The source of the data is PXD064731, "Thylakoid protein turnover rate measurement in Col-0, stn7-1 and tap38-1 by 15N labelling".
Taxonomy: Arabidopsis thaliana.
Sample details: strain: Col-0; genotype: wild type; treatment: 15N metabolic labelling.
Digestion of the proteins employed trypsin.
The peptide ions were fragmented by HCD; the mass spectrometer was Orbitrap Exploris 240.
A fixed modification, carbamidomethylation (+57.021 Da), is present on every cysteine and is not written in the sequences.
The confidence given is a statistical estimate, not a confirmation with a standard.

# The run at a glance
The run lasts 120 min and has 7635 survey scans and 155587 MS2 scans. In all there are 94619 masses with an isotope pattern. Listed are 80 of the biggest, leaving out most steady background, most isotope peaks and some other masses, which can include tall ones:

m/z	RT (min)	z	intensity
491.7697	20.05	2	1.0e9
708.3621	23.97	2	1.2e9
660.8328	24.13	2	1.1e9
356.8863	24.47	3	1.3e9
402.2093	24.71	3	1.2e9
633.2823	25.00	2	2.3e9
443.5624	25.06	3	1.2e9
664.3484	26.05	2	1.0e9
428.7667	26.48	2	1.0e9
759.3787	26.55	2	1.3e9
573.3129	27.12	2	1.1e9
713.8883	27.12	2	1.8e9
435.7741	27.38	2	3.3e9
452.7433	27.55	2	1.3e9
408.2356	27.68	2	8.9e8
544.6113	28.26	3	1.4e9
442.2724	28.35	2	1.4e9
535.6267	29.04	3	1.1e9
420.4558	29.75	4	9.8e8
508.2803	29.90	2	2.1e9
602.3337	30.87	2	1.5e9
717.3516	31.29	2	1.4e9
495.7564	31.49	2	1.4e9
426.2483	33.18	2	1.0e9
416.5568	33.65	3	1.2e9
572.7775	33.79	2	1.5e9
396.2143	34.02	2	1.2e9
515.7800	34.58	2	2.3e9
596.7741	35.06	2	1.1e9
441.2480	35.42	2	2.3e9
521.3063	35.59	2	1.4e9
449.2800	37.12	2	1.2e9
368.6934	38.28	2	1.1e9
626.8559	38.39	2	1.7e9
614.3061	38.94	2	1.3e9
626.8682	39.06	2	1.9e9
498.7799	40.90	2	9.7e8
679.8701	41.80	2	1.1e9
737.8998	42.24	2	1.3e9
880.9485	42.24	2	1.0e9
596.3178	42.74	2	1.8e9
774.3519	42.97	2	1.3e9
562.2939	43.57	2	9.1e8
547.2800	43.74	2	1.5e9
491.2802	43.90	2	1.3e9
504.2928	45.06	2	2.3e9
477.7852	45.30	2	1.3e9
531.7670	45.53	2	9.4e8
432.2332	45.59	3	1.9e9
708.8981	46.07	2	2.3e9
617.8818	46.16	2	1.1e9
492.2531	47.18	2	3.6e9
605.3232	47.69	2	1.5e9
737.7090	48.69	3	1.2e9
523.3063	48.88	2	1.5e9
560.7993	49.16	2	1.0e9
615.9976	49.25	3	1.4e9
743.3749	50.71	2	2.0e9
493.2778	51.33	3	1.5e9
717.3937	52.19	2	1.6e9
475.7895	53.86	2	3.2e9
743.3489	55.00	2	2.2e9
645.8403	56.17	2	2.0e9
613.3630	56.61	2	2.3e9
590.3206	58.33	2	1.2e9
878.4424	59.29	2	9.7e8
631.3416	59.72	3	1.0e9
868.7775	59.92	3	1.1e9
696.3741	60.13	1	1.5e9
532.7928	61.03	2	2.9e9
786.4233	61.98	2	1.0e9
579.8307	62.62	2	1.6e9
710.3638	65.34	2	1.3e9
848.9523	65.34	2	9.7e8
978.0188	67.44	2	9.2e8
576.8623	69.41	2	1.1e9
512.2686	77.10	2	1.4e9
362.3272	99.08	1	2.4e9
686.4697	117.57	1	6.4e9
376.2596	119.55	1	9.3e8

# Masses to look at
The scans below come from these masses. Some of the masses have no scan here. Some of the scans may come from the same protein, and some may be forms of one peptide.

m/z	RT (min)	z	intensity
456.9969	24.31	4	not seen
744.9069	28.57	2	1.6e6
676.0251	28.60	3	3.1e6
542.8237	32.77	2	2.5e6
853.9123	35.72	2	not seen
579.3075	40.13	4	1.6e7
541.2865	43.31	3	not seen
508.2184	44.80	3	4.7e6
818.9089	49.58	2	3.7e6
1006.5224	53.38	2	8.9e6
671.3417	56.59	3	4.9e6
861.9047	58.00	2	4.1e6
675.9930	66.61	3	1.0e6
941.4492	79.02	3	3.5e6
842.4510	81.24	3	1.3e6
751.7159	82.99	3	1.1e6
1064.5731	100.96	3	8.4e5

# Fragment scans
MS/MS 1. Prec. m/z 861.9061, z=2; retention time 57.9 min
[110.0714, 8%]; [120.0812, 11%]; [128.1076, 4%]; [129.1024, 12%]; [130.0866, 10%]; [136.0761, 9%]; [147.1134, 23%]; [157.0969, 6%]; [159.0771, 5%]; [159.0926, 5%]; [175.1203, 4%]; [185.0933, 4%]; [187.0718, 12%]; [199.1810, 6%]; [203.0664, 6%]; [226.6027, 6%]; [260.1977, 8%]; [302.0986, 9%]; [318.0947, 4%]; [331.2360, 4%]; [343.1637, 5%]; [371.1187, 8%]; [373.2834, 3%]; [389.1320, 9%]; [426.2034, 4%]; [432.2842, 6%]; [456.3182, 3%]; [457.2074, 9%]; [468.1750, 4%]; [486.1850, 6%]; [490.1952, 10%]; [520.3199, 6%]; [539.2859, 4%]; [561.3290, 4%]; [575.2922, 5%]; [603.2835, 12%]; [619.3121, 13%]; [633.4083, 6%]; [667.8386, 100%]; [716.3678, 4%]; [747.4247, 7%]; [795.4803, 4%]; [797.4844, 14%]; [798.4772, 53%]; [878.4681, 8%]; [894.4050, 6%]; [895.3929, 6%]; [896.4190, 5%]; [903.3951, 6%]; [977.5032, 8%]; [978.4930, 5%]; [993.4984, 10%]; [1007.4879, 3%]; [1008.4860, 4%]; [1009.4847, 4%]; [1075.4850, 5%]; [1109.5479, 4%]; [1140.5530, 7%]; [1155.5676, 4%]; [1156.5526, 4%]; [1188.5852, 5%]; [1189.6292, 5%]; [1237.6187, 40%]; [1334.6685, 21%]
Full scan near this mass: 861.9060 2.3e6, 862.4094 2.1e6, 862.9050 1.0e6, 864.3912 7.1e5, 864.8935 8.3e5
Fragment matches: y1+ +K = 147.11 | y2+ +L = 260.20 | y3+ +A = 331.24 | y4+ +T = 432.28 | y5+ +E = 561.33 | y7+ +SV = 747.42 | y8+ +M = 878.47 | y9+ +D = 993.50 | y11+ +PF = 1237.62 | y11++ = 619.31 | y12+ +P = 1334.67 | y12++ = 667.84 | b2+ +AD = 187.07 | b3+ +D = 302.10 | b4+ +S = 389.13 | b5+ +P = 486.19 | y1-H2O+ = 129.10 | y1-NH3+ = 130.09 | b4-H2O+ = 371.12 | b5-H2O+ = 468.18 | a2+ = 159.08 | internal-SP-CO = 157.10 | internal-SP = 185.09 | internal-DS = 203.07 | internal-DDS = 318.09 | internal-PPFD = 457.21 | immonium F = 120.08
ID: ADDSPPFDMSVETALK [99%]
From: Protein CHAPERONE-LIKE PROTEIN OF POR1, chloroplastic (AN1_LOCUS8468, A0A654EUN3)

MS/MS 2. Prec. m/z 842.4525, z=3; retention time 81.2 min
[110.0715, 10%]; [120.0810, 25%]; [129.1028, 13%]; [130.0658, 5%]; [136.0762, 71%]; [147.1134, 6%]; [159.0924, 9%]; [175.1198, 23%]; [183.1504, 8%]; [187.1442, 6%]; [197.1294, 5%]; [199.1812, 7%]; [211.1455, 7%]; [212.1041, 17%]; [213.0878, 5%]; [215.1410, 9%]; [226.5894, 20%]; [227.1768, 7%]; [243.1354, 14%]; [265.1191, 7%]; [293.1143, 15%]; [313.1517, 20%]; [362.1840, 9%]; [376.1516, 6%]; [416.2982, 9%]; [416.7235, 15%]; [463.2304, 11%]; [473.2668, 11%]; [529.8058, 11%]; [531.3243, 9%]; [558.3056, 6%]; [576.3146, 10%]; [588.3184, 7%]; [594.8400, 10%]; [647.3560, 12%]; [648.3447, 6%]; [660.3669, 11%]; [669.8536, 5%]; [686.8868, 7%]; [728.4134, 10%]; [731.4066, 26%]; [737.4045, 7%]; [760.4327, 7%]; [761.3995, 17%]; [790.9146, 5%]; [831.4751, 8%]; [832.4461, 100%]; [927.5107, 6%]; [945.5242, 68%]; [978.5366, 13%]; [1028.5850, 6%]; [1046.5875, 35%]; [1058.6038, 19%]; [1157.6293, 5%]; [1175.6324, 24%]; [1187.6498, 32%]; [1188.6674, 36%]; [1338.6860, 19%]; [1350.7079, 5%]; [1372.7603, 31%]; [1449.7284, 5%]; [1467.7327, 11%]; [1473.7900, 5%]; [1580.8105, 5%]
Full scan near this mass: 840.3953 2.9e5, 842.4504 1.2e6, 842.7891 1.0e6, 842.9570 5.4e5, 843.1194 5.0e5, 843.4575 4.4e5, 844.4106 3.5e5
Fragment matches: y1+ +R = 175.12 | y3+ +IK = 416.30 | y4+ +D = 531.32 | y5+ +E = 660.37 | y6+ +A = 731.41 | y9+ +TLT = 1046.59 | y10+ +E = 1175.63 | y10++ = 588.32 | y11+ +Y = 1338.69 | y11++ = 669.85 | y12+ +E = 1467.73 | b3+ +(-17.03)-QLH = 362.18 | b4+ +T = 463.23 | b5+ +L = 576.31 | b6+ +A = 647.36 | b7+ +N = 761.40 | b8+ +A = 832.45 | b8++ = 416.72 | b9+ +L = 945.52 | b9++ = 473.27 | b10+ +L = 1058.60 | b10++ = 529.81 | b11+ +E = 1187.65 | b12+ +Y = 1350.71 | b14+ +ET = 1580.81 | b14++ = 790.91 | y9-H2O+ = 1028.59 | y10-H2O+ = 1157.63 | y12-H2O+ = 1449.73 | b5-H2O+ = 558.31 | b9-H2O+ = 927.51 | a2+ = 197.13 | internal-TL-CO = 187.14 | internal-LL-CO = 199.18 | internal-TL = 215.14 | internal-LL = 227.18 | internal-LE = 243.14 | internal-EY-CO = 265.12 | internal-EY = 293.11 | immonium H = 110.07 | immonium Y = 136.08
ID: (-17.03)-QLHTLANALLEYETLTAEDIKR [99%]
From: ATP-dependent zinc metalloprotease FTSH 11, chloroplastic/mitochondrial (FTSH11, Q9FGM0)

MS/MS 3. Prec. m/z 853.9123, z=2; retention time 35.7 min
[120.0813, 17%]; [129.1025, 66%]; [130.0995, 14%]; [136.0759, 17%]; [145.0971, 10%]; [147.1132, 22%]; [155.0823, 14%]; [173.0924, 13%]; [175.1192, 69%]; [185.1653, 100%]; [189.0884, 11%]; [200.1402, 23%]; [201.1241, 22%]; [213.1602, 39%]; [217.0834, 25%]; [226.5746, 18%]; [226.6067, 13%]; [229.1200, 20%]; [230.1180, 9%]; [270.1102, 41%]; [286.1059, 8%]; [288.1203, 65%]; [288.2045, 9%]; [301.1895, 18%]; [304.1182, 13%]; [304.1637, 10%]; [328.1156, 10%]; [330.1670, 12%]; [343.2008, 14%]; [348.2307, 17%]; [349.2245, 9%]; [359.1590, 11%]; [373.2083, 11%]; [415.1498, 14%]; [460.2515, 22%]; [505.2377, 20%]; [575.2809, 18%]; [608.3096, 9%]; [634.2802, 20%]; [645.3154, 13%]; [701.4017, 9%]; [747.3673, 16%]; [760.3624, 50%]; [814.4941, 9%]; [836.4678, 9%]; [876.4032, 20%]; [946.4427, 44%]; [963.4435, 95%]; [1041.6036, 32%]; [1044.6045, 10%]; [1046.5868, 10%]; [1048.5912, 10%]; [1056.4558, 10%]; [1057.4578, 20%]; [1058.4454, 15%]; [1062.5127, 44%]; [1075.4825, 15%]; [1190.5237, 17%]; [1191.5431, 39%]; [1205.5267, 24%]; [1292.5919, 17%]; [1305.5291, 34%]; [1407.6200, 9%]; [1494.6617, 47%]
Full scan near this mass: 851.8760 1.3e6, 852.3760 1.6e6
Fragment matches: y1+ +R = 175.12 | y4+ +TND = 505.24 | y5+ +E = 634.28 | y6+ +L = 747.37 | y7+ +E = 876.40 | y8+ +S = 963.44 | y9+ +V = 1062.51 | y10+ +E = 1191.54 | y11+ +T = 1292.59 | y12+ +D = 1407.62 | y13+ +S = 1494.66 | b2+ +LV = 213.16 | b6+ = 645.32 | a2+ = 185.17 | internal-TEV = 330.17
ID: LVSDTEVSELETNDR [99%]
From: ATP-dependent zinc metalloprotease FTSH 11, chloroplastic/mitochondrial (FTSH11, Q9FGM0)
Probably co-isolated: ATDIDDEWGQDGVER (2+, m/z 853.37): b2+ = 173.09 | b3+ = 288.12 | y2+ = 304.16 | y4+ = 460.25 | y5+ = 575.28 | y7+ = 760.36 | y8+ = 946.44 | y9+ = 1075.48 | y11+ = 1305.53

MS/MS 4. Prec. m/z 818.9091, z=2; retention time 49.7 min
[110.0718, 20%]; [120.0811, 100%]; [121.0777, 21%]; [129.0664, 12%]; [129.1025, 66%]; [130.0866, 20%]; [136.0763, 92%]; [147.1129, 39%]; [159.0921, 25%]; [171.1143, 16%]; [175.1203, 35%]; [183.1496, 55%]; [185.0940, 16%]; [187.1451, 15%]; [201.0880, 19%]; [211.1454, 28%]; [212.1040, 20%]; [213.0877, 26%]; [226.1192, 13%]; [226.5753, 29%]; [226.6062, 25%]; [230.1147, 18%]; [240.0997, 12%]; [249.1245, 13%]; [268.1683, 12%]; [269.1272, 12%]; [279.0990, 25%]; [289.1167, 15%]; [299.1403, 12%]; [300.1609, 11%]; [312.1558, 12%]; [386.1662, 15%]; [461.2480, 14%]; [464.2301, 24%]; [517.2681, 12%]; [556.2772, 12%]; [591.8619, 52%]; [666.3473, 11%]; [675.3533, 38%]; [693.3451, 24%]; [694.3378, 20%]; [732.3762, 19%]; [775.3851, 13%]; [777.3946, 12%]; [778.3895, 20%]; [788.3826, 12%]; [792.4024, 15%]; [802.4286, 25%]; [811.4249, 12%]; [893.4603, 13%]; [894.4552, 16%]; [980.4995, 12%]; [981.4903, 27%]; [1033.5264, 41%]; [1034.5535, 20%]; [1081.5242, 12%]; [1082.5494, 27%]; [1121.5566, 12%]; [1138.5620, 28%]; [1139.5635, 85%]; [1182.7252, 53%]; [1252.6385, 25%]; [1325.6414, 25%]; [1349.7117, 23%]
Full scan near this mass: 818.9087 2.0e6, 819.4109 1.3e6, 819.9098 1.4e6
Fragment matches: y1+ +K = 147.11 | y3+ +WM = 464.23 | y5+ +TQ = 693.35 | y6+ +V = 792.40 | y7+ +T = 893.46 | y8+ +S = 980.50 | y9+ +T = 1081.52 | y10+ +G = 1138.56 | y14++ = 775.39 | b3+ +SSN = 289.12 | b4+ +P = 386.17 | b6+ +LG = 556.28 | y1-H2O+ = 129.10 | y1-NH3+ = 130.09 | y12-NH3++ = 666.35 | immonium W = 159.09
ID: SSNPLGTSTVTQWMK [99%]
From: Protein CHAPERONE-LIKE PROTEIN OF POR1, chloroplastic (AN1_LOCUS8468, A0A654EUN3)

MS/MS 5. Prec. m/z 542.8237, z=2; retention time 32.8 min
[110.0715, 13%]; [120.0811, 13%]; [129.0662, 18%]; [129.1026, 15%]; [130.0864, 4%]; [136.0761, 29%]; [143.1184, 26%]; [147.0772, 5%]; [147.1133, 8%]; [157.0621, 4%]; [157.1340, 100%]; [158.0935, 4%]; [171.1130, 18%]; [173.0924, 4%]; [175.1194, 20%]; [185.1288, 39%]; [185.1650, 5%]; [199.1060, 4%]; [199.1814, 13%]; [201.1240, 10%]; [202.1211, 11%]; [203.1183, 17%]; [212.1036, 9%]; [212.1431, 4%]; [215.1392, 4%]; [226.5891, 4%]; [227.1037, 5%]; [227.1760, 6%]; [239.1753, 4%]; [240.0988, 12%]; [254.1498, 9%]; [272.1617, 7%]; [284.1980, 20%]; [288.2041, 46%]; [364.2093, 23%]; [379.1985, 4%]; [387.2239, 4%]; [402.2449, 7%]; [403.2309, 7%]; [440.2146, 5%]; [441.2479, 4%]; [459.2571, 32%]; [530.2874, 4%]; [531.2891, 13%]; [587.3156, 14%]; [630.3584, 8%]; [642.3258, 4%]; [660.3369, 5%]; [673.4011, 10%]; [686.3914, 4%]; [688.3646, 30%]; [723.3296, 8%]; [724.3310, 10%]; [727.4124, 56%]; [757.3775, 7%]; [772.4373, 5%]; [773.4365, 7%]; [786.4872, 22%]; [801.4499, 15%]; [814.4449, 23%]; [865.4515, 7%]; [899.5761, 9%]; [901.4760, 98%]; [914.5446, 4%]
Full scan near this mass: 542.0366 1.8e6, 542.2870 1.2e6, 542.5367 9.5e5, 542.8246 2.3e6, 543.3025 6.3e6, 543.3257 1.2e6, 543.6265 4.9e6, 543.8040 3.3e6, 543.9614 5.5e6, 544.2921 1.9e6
Fragment matches: y1+ +K = 147.11 | y5+ = 459.26 | y7+ +GA = 587.32 | y8+ +T = 688.36 | y9+ +L = 801.45 | b2+ +GI = 171.11 | b3+ +L = 284.20 | y1-H2O+ = 129.10 | y1-NH3+ = 130.09 | y5-H2O+ = 441.25 | a2+ = 143.12
ID: GILLTGAPGTGK [99%]
From: ATP-dependent zinc metalloprotease FTSH 11, chloroplastic/mitochondrial (FTSH11, Q9FGM0)

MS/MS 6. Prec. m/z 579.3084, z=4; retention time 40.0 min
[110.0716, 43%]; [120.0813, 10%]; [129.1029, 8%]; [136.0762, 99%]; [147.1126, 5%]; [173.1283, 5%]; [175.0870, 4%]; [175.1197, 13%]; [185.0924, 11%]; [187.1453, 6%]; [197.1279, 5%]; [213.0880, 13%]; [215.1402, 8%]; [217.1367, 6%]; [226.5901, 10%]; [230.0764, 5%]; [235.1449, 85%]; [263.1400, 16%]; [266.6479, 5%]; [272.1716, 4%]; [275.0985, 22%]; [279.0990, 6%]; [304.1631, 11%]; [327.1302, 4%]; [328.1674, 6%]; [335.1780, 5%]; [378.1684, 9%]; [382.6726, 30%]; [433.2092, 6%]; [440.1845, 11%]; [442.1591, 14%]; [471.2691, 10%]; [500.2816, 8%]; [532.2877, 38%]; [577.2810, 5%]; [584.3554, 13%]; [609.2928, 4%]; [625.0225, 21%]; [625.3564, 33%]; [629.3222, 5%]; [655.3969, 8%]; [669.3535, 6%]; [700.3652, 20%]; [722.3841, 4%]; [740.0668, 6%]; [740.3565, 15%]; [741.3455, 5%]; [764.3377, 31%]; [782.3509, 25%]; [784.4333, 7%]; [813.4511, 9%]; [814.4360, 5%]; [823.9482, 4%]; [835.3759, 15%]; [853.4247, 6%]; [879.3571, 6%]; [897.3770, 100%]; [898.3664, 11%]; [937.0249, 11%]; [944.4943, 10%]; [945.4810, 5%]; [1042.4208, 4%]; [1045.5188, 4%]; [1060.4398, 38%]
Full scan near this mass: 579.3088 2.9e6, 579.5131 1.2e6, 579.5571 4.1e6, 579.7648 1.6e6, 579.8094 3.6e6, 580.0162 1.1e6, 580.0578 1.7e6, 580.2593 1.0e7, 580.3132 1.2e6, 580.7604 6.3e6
Fragment matches: y1+ +R = 175.12 | y2+ +P = 272.17 | y4+ +PY = 532.29 | y4++ = 266.65 | y5+ +H = 669.35 | y5++ = 335.18 | y17++ = 937.02 | y17+++ = 625.02 | b2+ +PD = 213.09 | b3+ +N = 327.13 | b4+ +D = 442.16 | b16-H2O++ = 814.44 | a2+ = 185.09 | immonium H = 110.07 | immonium Y = 136.08 | y17+++ iso1 = 625.36
ID: PDNDPELARPVIGGLTHPYPR [75%]
From: Lipoxygenase 2, chloroplastic (LOX2, P38418), if the peptide is right

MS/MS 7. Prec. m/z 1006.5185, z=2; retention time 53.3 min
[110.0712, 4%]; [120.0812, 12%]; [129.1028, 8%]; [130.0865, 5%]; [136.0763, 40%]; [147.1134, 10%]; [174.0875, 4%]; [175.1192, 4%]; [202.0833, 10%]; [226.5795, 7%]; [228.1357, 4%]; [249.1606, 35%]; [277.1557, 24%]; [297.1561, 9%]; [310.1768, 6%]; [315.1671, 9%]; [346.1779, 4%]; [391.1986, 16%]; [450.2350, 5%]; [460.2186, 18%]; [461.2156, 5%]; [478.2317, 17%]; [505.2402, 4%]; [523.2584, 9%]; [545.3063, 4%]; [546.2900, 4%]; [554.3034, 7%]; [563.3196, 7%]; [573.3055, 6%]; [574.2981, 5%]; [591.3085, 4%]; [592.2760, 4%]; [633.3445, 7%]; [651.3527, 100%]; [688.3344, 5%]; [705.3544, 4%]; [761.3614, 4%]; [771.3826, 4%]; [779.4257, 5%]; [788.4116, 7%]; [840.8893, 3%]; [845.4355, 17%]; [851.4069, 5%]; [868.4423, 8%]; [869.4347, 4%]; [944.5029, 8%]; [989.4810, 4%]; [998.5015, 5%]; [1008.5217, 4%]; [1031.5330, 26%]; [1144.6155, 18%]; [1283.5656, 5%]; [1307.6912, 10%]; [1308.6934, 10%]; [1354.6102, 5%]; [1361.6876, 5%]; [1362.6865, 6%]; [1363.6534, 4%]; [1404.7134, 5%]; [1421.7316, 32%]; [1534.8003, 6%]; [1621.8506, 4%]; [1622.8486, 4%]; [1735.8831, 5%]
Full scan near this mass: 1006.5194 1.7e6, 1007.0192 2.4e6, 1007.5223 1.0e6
Fragment matches: y1+ +K = 147.11 | y2+ +Y = 310.18 | y4+ +PF = 554.30 | y5+ +P = 651.35 | y6+ +H = 788.41 | y7+ +G = 845.44 | y8+ +V = 944.50 | y9+ +S = 1031.53 | y10+ +L = 1144.62 | y11+ +Y = 1307.69 | y12+ +N = 1421.73 | y13+ +I = 1534.80 | y14+ +S = 1621.85 | y15+ +N = 1735.88 | y15++ = 868.44 | b2+ +YL = 277.16 | b3+ +N = 391.20 | b4+ +S = 478.23 | b5+ +I = 591.31 | b6+ +N = 705.35 | b12+ = 1361.69 | y1-H2O+ = 129.10 | y1-NH3+ = 130.09 | y6-NH3+ = 771.38 | y12-NH3+ = 1404.71 | b4-H2O+ = 460.22 | b5-H2O+ = 573.31 | b6-NH3+ = 688.33 | a2+ = 249.16 | a4+ = 450.24 | a5+ = 563.32 | internal-NS-CO = 174.09 | internal-NS = 202.08 | internal-LN = 228.14 | internal-LNS-H2O = 297.16 | internal-LNS = 315.17 | immonium H = 110.07 | immonium F = 120.08 | immonium Y = 136.08 | y11+ iso1 = 1308.69 | b12+ iso1 = 1362.69 | y14+ iso1 = 1622.85
ID: YLNSINYLSVGHPPFYK [99%]
From: NAD(P)H-quinone oxidoreductase subunit O, chloroplastic (ndhO, Q9S829)

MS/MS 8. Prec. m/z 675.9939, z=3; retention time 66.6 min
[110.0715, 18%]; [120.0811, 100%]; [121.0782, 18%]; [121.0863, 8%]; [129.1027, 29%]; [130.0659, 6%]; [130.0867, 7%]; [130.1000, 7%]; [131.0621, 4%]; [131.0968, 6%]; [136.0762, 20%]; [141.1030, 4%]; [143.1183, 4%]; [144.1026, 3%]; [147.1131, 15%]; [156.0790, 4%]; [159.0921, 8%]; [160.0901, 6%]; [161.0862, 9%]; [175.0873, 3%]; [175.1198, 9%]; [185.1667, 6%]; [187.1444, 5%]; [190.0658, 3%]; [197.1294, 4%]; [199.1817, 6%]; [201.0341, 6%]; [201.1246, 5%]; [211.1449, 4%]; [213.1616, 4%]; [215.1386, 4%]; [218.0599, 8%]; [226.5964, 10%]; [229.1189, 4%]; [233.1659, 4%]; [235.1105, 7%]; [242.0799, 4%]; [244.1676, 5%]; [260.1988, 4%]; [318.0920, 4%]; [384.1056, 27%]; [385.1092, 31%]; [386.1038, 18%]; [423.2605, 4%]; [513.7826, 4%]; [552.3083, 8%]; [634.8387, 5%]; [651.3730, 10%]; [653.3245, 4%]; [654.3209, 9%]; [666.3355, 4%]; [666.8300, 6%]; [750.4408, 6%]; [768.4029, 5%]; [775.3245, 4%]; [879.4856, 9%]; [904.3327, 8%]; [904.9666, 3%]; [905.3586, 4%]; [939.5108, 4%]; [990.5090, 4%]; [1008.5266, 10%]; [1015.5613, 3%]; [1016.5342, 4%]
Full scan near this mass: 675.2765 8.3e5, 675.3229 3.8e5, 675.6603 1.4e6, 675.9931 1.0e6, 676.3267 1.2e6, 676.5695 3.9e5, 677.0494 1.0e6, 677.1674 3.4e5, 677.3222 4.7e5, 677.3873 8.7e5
Fragment matches: y1+ +K = 147.11 | y2+ +L = 260.20 | y3+ +Y = 423.26 | y4+ +E = 552.31 | y5+ +V = 651.37 | y6+ +V = 750.44 | y7+ +E = 879.49 | y8+ +E = 1008.53 | b2+ +GC = 218.06 | y1-H2O+ = 129.10 | y1-NH3+ = 130.09 | y8-H2O+ = 990.51 | a2+ = 190.07 | immonium Y = 136.08
ID: GCDDAKQELEEVVEYLK as its M+1 isotope [99%]
From: ATP-dependent zinc metalloprotease FTSH 11, chloroplastic/mitochondrial (FTSH11, Q9FGM0)

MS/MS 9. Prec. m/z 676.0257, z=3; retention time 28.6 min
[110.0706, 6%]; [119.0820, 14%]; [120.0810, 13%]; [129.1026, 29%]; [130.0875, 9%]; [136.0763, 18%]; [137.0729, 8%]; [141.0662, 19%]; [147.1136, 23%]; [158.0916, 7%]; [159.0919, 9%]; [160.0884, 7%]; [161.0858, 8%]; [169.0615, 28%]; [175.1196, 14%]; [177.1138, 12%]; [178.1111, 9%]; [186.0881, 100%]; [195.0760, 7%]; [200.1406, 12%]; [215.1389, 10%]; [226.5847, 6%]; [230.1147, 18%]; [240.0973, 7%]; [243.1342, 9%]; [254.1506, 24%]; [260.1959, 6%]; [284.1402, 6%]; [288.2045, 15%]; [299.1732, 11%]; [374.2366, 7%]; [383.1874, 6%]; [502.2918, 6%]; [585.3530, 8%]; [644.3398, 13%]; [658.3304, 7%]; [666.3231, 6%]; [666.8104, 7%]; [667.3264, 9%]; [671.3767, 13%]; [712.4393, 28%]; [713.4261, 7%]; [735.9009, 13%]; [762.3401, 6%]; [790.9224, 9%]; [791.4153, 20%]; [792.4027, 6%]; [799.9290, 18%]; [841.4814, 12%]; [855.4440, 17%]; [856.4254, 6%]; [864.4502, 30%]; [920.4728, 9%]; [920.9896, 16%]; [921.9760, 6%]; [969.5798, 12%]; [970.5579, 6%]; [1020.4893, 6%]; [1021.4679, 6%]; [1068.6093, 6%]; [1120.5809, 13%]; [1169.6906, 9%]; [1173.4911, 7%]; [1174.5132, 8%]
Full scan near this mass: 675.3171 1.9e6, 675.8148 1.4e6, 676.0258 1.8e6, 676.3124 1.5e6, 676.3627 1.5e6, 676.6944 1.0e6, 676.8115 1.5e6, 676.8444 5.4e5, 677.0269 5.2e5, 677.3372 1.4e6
Fragment matches: y1+ +K = 147.11 | y2+ +I = 260.20 | y3+ +N = 374.24 | y6+ +PIQ = 712.44 | y7+ +E = 841.48 | y8+ +K = 969.58 | y10+ +TV = 1169.69 | y10++ = 585.35 | y12++ +GN(+0.98) = 671.38 | y13++ +E = 735.90 | y14++ +Q = 799.93 | y15++ +E = 864.45 | y16++ +I = 920.99 | b2+ +AN = 186.09 | b3+ +I = 299.17 | y1-H2O+ = 129.10 | y1-NH3+ = 130.09 | y14-H2O++ = 790.92 | y14-NH3++ = 791.42 | y15-H2O++ = 855.44 | b2-NH3+ = 169.06 | a2+ = 158.09 | internal-IE-CO = 215.14 | internal-IE = 243.13
ID: ANIEQEGN(+0.98)TVKEPIQNIK [95%]
From: Lipoxygenase 2, chloroplastic (LOX2, P38418)

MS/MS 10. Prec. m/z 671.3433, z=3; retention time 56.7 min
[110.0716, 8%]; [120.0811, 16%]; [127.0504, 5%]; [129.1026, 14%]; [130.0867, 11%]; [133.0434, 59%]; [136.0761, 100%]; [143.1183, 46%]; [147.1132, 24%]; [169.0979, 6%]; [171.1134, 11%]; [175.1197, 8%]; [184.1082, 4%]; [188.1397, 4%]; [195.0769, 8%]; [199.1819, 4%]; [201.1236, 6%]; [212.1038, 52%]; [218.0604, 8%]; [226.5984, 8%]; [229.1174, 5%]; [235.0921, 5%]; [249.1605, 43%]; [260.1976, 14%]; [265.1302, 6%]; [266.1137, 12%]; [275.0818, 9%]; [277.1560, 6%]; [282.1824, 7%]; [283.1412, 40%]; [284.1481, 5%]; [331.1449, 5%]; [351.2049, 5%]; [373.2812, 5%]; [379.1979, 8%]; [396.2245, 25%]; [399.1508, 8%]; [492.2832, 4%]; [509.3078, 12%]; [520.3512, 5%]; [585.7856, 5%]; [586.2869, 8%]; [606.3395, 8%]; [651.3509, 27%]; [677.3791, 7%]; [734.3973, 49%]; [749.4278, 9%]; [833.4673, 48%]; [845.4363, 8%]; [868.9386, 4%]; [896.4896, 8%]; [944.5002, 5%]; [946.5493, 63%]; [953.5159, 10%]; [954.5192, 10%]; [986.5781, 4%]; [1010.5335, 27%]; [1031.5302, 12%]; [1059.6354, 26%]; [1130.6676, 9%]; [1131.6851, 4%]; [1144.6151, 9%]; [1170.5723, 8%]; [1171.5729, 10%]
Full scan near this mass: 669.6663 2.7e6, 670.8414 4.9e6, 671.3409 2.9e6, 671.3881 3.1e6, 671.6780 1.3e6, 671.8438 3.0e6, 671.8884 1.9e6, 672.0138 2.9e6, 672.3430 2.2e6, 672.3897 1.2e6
Same neutral mass as scan 7, at another charge, but 3 min later. The peaks in common include that scan's b2+, y1+, y5+, y7+, y8+, y9+ and y10+.
Fragment matches: y1+ +K = 147.11 | y5+ = 651.35 | y7+ +GH = 845.44 | y8+ +V = 944.50 | y9+ +S = 1031.53 | y10+ +L = 1144.62 | b2+ +YL = 277.16 | y1-H2O+ = 129.10 | y1-NH3+ = 130.09 | a2+ = 249.16 | immonium H = 110.07 | immonium F = 120.08 | immonium Y = 136.08
ID: YLNSINYLSVGHPPFYK [90%]
From: NAD(P)H-quinone oxidoreductase subunit O, chloroplastic (ndhO, Q9S829)
Probably co-isolated: NPAIIVGAGLFNR (2+, m/z 671.39): y1+ = 175.12 | b2+ = 212.10 | b3+ = 283.14 | b4+ = 396.22 | b5+ = 509.31 | y5+ = 606.34 | y7+ = 734.40 | y8+ = 833.47 | y9+ = 946.55 | y10+ = 1059.64 | y11+ = 1130.67

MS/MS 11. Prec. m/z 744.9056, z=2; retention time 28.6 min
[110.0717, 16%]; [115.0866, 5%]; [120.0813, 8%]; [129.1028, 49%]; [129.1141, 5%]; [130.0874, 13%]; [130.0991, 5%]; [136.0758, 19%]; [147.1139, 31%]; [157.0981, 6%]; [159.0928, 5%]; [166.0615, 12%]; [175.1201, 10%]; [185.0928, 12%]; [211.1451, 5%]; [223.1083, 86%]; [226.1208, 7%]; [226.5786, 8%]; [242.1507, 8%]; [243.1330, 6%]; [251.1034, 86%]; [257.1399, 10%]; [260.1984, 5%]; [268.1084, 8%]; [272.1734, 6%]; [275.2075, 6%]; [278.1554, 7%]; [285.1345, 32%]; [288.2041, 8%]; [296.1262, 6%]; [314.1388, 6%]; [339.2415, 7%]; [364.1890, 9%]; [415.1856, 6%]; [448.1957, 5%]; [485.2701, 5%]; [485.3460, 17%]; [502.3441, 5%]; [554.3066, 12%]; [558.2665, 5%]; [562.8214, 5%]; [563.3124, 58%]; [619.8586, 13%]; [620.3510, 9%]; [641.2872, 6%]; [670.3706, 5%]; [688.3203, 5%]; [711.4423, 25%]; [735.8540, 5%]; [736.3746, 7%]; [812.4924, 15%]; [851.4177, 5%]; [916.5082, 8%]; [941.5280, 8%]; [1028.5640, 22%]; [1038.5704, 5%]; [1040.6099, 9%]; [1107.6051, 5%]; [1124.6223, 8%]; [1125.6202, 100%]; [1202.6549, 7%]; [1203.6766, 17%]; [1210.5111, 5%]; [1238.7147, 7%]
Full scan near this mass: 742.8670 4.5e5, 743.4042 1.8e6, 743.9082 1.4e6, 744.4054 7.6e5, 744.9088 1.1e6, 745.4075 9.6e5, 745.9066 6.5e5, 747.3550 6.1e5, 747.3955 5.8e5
Fragment matches: y1+ +K = 147.11 | y2+ +K = 275.21 | y4+ +PL = 485.35 | y6+ +PE = 711.44 | y7+ +T = 812.49 | y8+ +E = 941.53 | y9+ +S = 1028.56 | y10+ +P = 1125.62 | y10++ = 563.31 | y11+ +L = 1238.71 | y11++ = 619.86 | b2+ +SY = 251.10 | b3+ +L = 364.19 | y1-H2O+ = 129.10 | y1-NH3+ = 130.09 | y10-H2O+ = 1107.61 | y10-H2O++ = 554.31 | a2+ = 223.11 | internal-PS-CO = 157.10 | internal-PS = 185.09 | internal-LP = 211.15 | internal-PLK = 339.24 | internal-PSET = 415.19 | immonium Y = 136.08
ID: SYLPSETPEPLKK [99%]
From: Lipoxygenase 2, chloroplastic (LOX2, P38418) (or a close relative)

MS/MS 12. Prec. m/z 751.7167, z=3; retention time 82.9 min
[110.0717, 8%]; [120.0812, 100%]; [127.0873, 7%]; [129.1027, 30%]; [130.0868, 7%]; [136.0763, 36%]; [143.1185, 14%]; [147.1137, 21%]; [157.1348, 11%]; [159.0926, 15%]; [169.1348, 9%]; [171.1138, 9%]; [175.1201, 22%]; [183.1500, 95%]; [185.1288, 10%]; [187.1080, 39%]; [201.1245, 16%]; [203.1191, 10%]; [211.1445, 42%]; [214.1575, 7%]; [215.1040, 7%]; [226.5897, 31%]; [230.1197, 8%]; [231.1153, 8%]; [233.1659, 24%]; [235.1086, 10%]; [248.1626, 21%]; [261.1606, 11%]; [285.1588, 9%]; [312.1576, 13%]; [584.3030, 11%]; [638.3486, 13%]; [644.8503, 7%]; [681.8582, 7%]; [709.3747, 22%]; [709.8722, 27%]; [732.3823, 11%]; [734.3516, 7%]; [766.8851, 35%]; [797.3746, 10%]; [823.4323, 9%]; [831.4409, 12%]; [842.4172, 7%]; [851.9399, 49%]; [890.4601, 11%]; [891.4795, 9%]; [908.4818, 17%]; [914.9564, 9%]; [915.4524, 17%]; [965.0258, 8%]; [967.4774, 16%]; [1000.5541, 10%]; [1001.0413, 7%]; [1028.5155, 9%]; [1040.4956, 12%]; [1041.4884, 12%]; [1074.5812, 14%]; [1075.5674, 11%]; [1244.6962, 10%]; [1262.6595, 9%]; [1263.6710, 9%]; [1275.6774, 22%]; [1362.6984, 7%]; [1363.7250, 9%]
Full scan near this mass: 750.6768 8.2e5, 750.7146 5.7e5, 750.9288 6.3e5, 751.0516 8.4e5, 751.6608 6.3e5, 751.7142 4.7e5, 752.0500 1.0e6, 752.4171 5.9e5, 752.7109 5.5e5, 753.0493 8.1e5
Fragment matches: y1+ +K = 147.11 | y2+ +T = 248.16 | y7+ = 831.44 | y11+ = 1275.68 | y11++ = 638.35 | y12+ +S = 1362.70 | y12++ = 681.86 | y13++ +T = 732.38 | y16++ +FSM = 914.96 | b2+ +DV = 215.10 | b3+ +P = 312.16 | y1-H2O+ = 129.10 | y1-NH3+ = 130.09 | y9-NH3+ = 1074.58 | a2+ = 187.11 | immonium H = 110.07 | immonium F = 120.08 | y16++ iso1 = 915.45
ID: DVPIFSMTSPSFLHDFAITK [90%]
From: Probable carotenoid cleavage dioxygenase 4, chloroplastic (CCD4, O49675)

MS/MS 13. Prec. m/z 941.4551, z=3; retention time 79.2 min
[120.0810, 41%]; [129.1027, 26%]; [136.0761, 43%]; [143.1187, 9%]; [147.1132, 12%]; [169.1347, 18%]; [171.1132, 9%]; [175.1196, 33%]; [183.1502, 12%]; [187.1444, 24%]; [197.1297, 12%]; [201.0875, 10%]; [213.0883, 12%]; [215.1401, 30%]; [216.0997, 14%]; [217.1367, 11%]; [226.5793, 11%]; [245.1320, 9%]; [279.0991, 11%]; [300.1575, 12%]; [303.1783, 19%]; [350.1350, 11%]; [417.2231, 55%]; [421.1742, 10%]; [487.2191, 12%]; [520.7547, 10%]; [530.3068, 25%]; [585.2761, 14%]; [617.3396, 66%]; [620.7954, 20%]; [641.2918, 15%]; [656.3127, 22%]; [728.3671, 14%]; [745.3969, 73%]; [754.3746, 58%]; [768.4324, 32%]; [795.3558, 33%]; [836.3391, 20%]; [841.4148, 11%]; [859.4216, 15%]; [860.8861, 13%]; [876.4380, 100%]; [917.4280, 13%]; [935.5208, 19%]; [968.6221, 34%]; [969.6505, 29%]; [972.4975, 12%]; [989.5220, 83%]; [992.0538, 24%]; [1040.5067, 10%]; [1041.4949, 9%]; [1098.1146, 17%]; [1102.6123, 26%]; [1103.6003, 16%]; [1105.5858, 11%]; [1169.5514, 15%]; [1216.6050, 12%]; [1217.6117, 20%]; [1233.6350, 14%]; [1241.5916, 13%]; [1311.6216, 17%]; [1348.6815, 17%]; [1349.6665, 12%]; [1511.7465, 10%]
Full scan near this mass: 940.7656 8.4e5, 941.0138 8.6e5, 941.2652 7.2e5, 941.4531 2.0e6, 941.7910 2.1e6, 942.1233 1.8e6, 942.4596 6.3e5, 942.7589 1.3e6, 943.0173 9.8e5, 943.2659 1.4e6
Fragment matches: y1+ +R = 175.12 | y2+ +Q = 303.18 | y3+ +N = 417.22 | y4+ +L = 530.31 | y5+ +S = 617.34 | y6+ +Q = 745.40 | y7+ +M = 876.44 | y8+ +L = 989.52 | y9+ +L = 1102.61 | y10+ +M = 1233.64 | y11+ +D = 1348.68 | y12+ +Y = 1511.75 | b6+ = 641.29 | b7+ +I = 754.37 | b8+ +S = 841.41 | b10+ +QA = 1040.51 | b10++ = 520.75 | b11+ +E = 1169.55 | b11++ = 585.28 | b12++ +A = 620.80 | b13+ +A = 1311.62 | b13++ = 656.31 | b15++ +YD = 795.36 | b16++ +M = 860.89 | b17++ +L = 917.43 | y6-NH3+ = 728.37 | y7-NH3+ = 859.42 | y8-NH3+ = 972.50 | y10-NH3+ = 1216.61 | internal-AE = 201.09 | internal-DP = 213.09 | internal-SQ = 216.10 | internal-ML-CO = 217.14 | internal-ML = 245.13 | internal-YD = 279.10 | internal-AYD = 350.14 | internal-AAYD = 421.17 | immonium Y = 136.08
ID: KDDPNAISQAEAAYDMLLMQSLNQR [99%]
From: Protein CHAPERONE-LIKE PROTEIN OF POR1, chloroplastic (AN1_LOCUS8468, A0A654EUN3)

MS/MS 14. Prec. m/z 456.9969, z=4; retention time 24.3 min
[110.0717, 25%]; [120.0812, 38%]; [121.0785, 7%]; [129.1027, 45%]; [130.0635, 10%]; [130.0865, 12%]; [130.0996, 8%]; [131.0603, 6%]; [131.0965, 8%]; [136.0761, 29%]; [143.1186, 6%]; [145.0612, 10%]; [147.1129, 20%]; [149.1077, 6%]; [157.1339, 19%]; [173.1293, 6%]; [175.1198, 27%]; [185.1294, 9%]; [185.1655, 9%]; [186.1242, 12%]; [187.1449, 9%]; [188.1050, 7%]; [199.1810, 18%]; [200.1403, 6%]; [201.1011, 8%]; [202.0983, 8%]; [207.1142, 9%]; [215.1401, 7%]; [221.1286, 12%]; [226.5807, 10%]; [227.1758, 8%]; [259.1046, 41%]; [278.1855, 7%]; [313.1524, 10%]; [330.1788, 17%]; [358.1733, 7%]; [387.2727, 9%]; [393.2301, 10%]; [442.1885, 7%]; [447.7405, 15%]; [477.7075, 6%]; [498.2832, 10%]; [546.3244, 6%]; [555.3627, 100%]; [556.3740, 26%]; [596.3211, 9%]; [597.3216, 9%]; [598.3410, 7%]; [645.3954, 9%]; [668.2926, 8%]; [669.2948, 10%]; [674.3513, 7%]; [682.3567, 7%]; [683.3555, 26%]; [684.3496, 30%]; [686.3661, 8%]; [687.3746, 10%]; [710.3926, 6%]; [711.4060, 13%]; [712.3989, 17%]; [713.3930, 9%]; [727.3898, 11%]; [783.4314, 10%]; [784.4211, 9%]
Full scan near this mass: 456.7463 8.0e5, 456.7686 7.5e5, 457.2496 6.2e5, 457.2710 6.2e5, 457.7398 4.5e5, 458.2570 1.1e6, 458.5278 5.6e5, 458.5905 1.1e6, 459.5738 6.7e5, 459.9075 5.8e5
Fragment matches: y1+ +K = 147.11 | y5+ = 546.32 | y6+ +V = 645.40 | b2+ +LT = 215.14 | b6++ = 358.17 | y1-H2O+ = 129.10 | y1-NH3+ = 130.09 | a2+ = 187.14 | immonium H = 110.07 | immonium Y = 136.08
ID: LTAYHESGHAIVALNTK [90%]
From: ATP-dependent zinc metalloprotease FTSH 11, chloroplastic/mitochondrial (FTSH11, Q9FGM0)

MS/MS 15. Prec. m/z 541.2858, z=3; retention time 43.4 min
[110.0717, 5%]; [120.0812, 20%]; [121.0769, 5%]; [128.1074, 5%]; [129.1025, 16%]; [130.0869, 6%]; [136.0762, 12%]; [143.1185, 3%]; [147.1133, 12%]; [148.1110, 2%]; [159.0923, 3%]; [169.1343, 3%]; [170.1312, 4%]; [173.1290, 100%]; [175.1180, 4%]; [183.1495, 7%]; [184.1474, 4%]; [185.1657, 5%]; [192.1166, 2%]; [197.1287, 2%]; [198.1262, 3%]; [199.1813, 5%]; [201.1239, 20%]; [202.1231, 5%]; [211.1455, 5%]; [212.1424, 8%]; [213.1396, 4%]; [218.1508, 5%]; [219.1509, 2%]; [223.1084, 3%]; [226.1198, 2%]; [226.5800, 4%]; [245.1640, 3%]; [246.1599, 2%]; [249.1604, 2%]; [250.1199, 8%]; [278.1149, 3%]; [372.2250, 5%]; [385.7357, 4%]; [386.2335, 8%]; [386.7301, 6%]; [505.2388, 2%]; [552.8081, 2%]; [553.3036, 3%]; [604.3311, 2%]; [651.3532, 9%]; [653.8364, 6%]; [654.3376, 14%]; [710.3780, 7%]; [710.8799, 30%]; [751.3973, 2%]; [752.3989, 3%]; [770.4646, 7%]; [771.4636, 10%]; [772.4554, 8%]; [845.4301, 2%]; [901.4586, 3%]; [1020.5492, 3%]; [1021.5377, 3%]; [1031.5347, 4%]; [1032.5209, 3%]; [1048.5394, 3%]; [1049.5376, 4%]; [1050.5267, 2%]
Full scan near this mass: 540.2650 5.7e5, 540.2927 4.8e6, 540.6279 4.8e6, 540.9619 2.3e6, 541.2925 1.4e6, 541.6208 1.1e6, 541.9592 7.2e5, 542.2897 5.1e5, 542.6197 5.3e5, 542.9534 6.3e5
Compared with scan 10, the neutral mass is about 390.17 Da lighter. The peaks in common include that scan's y1+, y5+, y7+ and y9+.
Fragment matches: y1+ +K = 147.11 | y5+ = 651.35 | y7+ +GH = 845.43 | y9+ +SV = 1031.53 | b2+ +SI = 201.12 | y1-H2O+ = 129.10 | y1-NH3+ = 130.09 | a2+ = 173.13 | internal-NY-CO = 250.12 | internal-NY = 278.11 | immonium H = 110.07 | immonium F = 120.08 | immonium Y = 136.08
ID: SINYLSVGHPPFYK [80%]
From: NAD(P)H-quinone oxidoreductase subunit O, chloroplastic (ndhO, Q9S829), if the peptide is right

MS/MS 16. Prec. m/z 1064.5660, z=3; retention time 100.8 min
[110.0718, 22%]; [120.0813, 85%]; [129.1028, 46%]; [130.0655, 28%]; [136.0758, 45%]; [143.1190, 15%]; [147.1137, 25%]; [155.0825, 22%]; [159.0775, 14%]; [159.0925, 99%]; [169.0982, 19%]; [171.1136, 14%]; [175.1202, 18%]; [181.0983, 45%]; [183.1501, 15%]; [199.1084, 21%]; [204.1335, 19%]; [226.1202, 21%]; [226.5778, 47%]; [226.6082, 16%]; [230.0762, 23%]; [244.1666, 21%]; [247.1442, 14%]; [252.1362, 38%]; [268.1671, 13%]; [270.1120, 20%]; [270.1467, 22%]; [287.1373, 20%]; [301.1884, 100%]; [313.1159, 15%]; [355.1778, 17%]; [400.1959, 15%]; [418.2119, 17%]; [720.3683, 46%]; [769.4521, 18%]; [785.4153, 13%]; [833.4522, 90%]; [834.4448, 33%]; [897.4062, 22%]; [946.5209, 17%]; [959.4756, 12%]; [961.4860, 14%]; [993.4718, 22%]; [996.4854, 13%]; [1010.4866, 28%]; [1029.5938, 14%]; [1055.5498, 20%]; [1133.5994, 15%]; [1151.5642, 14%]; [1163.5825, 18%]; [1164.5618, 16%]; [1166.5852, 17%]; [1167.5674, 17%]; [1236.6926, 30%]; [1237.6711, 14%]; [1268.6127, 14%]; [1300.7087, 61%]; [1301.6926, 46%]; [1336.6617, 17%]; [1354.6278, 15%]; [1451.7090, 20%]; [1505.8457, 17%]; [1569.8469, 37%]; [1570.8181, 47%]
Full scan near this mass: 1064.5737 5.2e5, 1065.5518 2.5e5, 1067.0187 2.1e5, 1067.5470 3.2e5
Fragment matches: y1+ +K = 147.11 | y7+ = 833.45 | y8+ +L = 946.52 | y11+ +PAW = 1300.71 | y14+ +PTA = 1569.85 | y14++ = 785.42 | b2+ +VF = 247.14 | b8+ = 897.41 | b9+ +L = 1010.49 | b11+ +VG = 1166.59 | b13+ +WV = 1451.71 | y1-H2O+ = 129.10 | y7-CH4SO+ = 769.45 | y14-CH4SO+ = 1505.85 | internal-PTA-H2O = 252.14 | internal-GIP = 268.17 | internal-PTA = 270.15 | internal-PAW = 355.18 | immonium F = 120.08 | immonium Y = 136.08 | immonium W = 159.09
ID: VFETGEYALVGWVGIPTAPAWLPTDM(+15.99)LIK as its M+1 isotope [90%]
From: NAD(P)H-quinone oxidoreductase subunit O, chloroplastic (ndhO, Q9S829)

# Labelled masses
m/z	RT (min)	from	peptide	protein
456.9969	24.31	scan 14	LTAYHESGHAIVALNTK	FTSH11
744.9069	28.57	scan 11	SYLPSETPEPLKK	LOX2 (or a close relative)
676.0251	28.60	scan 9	ANIEQEGN(+0.98)TVKEPIQNIK	LOX2
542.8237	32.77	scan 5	GILLTGAPGTGK	FTSH11
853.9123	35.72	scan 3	LVSDTEVSELETNDR	FTSH11
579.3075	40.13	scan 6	PDNDPELARPVIGGLTHPYPR (uncertain)	LOX2, if the peptide is right
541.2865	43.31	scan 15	SINYLSVGHPPFYK (uncertain)	ndhO, if the peptide is right
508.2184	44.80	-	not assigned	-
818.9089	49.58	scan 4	SSNPLGTSTVTQWMK	Protein CHAPERONE-LIKE PROTEIN OF POR1, chloroplastic (A0A654EUN3)
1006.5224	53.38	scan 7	YLNSINYLSVGHPPFYK	ndhO
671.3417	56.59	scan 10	YLNSINYLSVGHPPFYK	ndhO
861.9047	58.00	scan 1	ADDSPPFDMSVETALK	Protein CHAPERONE-LIKE PROTEIN OF POR1, chloroplastic (A0A654EUN3)
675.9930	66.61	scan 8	GCDDAKQELEEVVEYLK as its M+1 isotope	FTSH11
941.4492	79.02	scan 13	KDDPNAISQAEAAYDMLLMQSLNQR	Protein CHAPERONE-LIKE PROTEIN OF POR1, chloroplastic (A0A654EUN3)
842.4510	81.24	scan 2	(-17.03)-QLHTLANALLEYETLTAEDIKR	FTSH11
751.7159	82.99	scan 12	DVPIFSMTSPSFLHDFAITK	CCD4
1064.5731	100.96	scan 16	VFETGEYALVGWVGIPTAPAWLPTDM(+15.99)LIK as its M+1 isotope	ndhO

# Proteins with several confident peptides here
- Scans 1, 4 and 13: 3 peptides of Protein CHAPERONE-LIKE PROTEIN OF POR1, chloroplastic (AN1_LOCUS8468, A0A654EUN3). These scans cover residues 64-79, 104-128 and 145-159 of its 287 residues.
- Scans 2, 3, 5, 8 and 14: 5 peptides of ATP-dependent zinc metalloprotease FTSH 11, chloroplastic/mitochondrial (FTSH11, Q9FGM0). These scans cover residues 91-105, 366-382, 397-408, 616-632 and 761-782 of its 806 residues.
- Scans 7, 10 and 16: 2 peptides of NAD(P)H-quinone oxidoreductase subunit O, chloroplastic (ndhO, Q9S829). These scans cover residues 88-104 and 121-149 of its 158 residues. Scan 15 may belong here too.
- Scans 9 and 11: 2 peptides of Lipoxygenase 2, chloroplastic (LOX2, P38418). These scans cover residues 57-74 and 202-214 of its 896 residues. 1 of the peptides could also come from a close relative. Scan 6 may belong here too.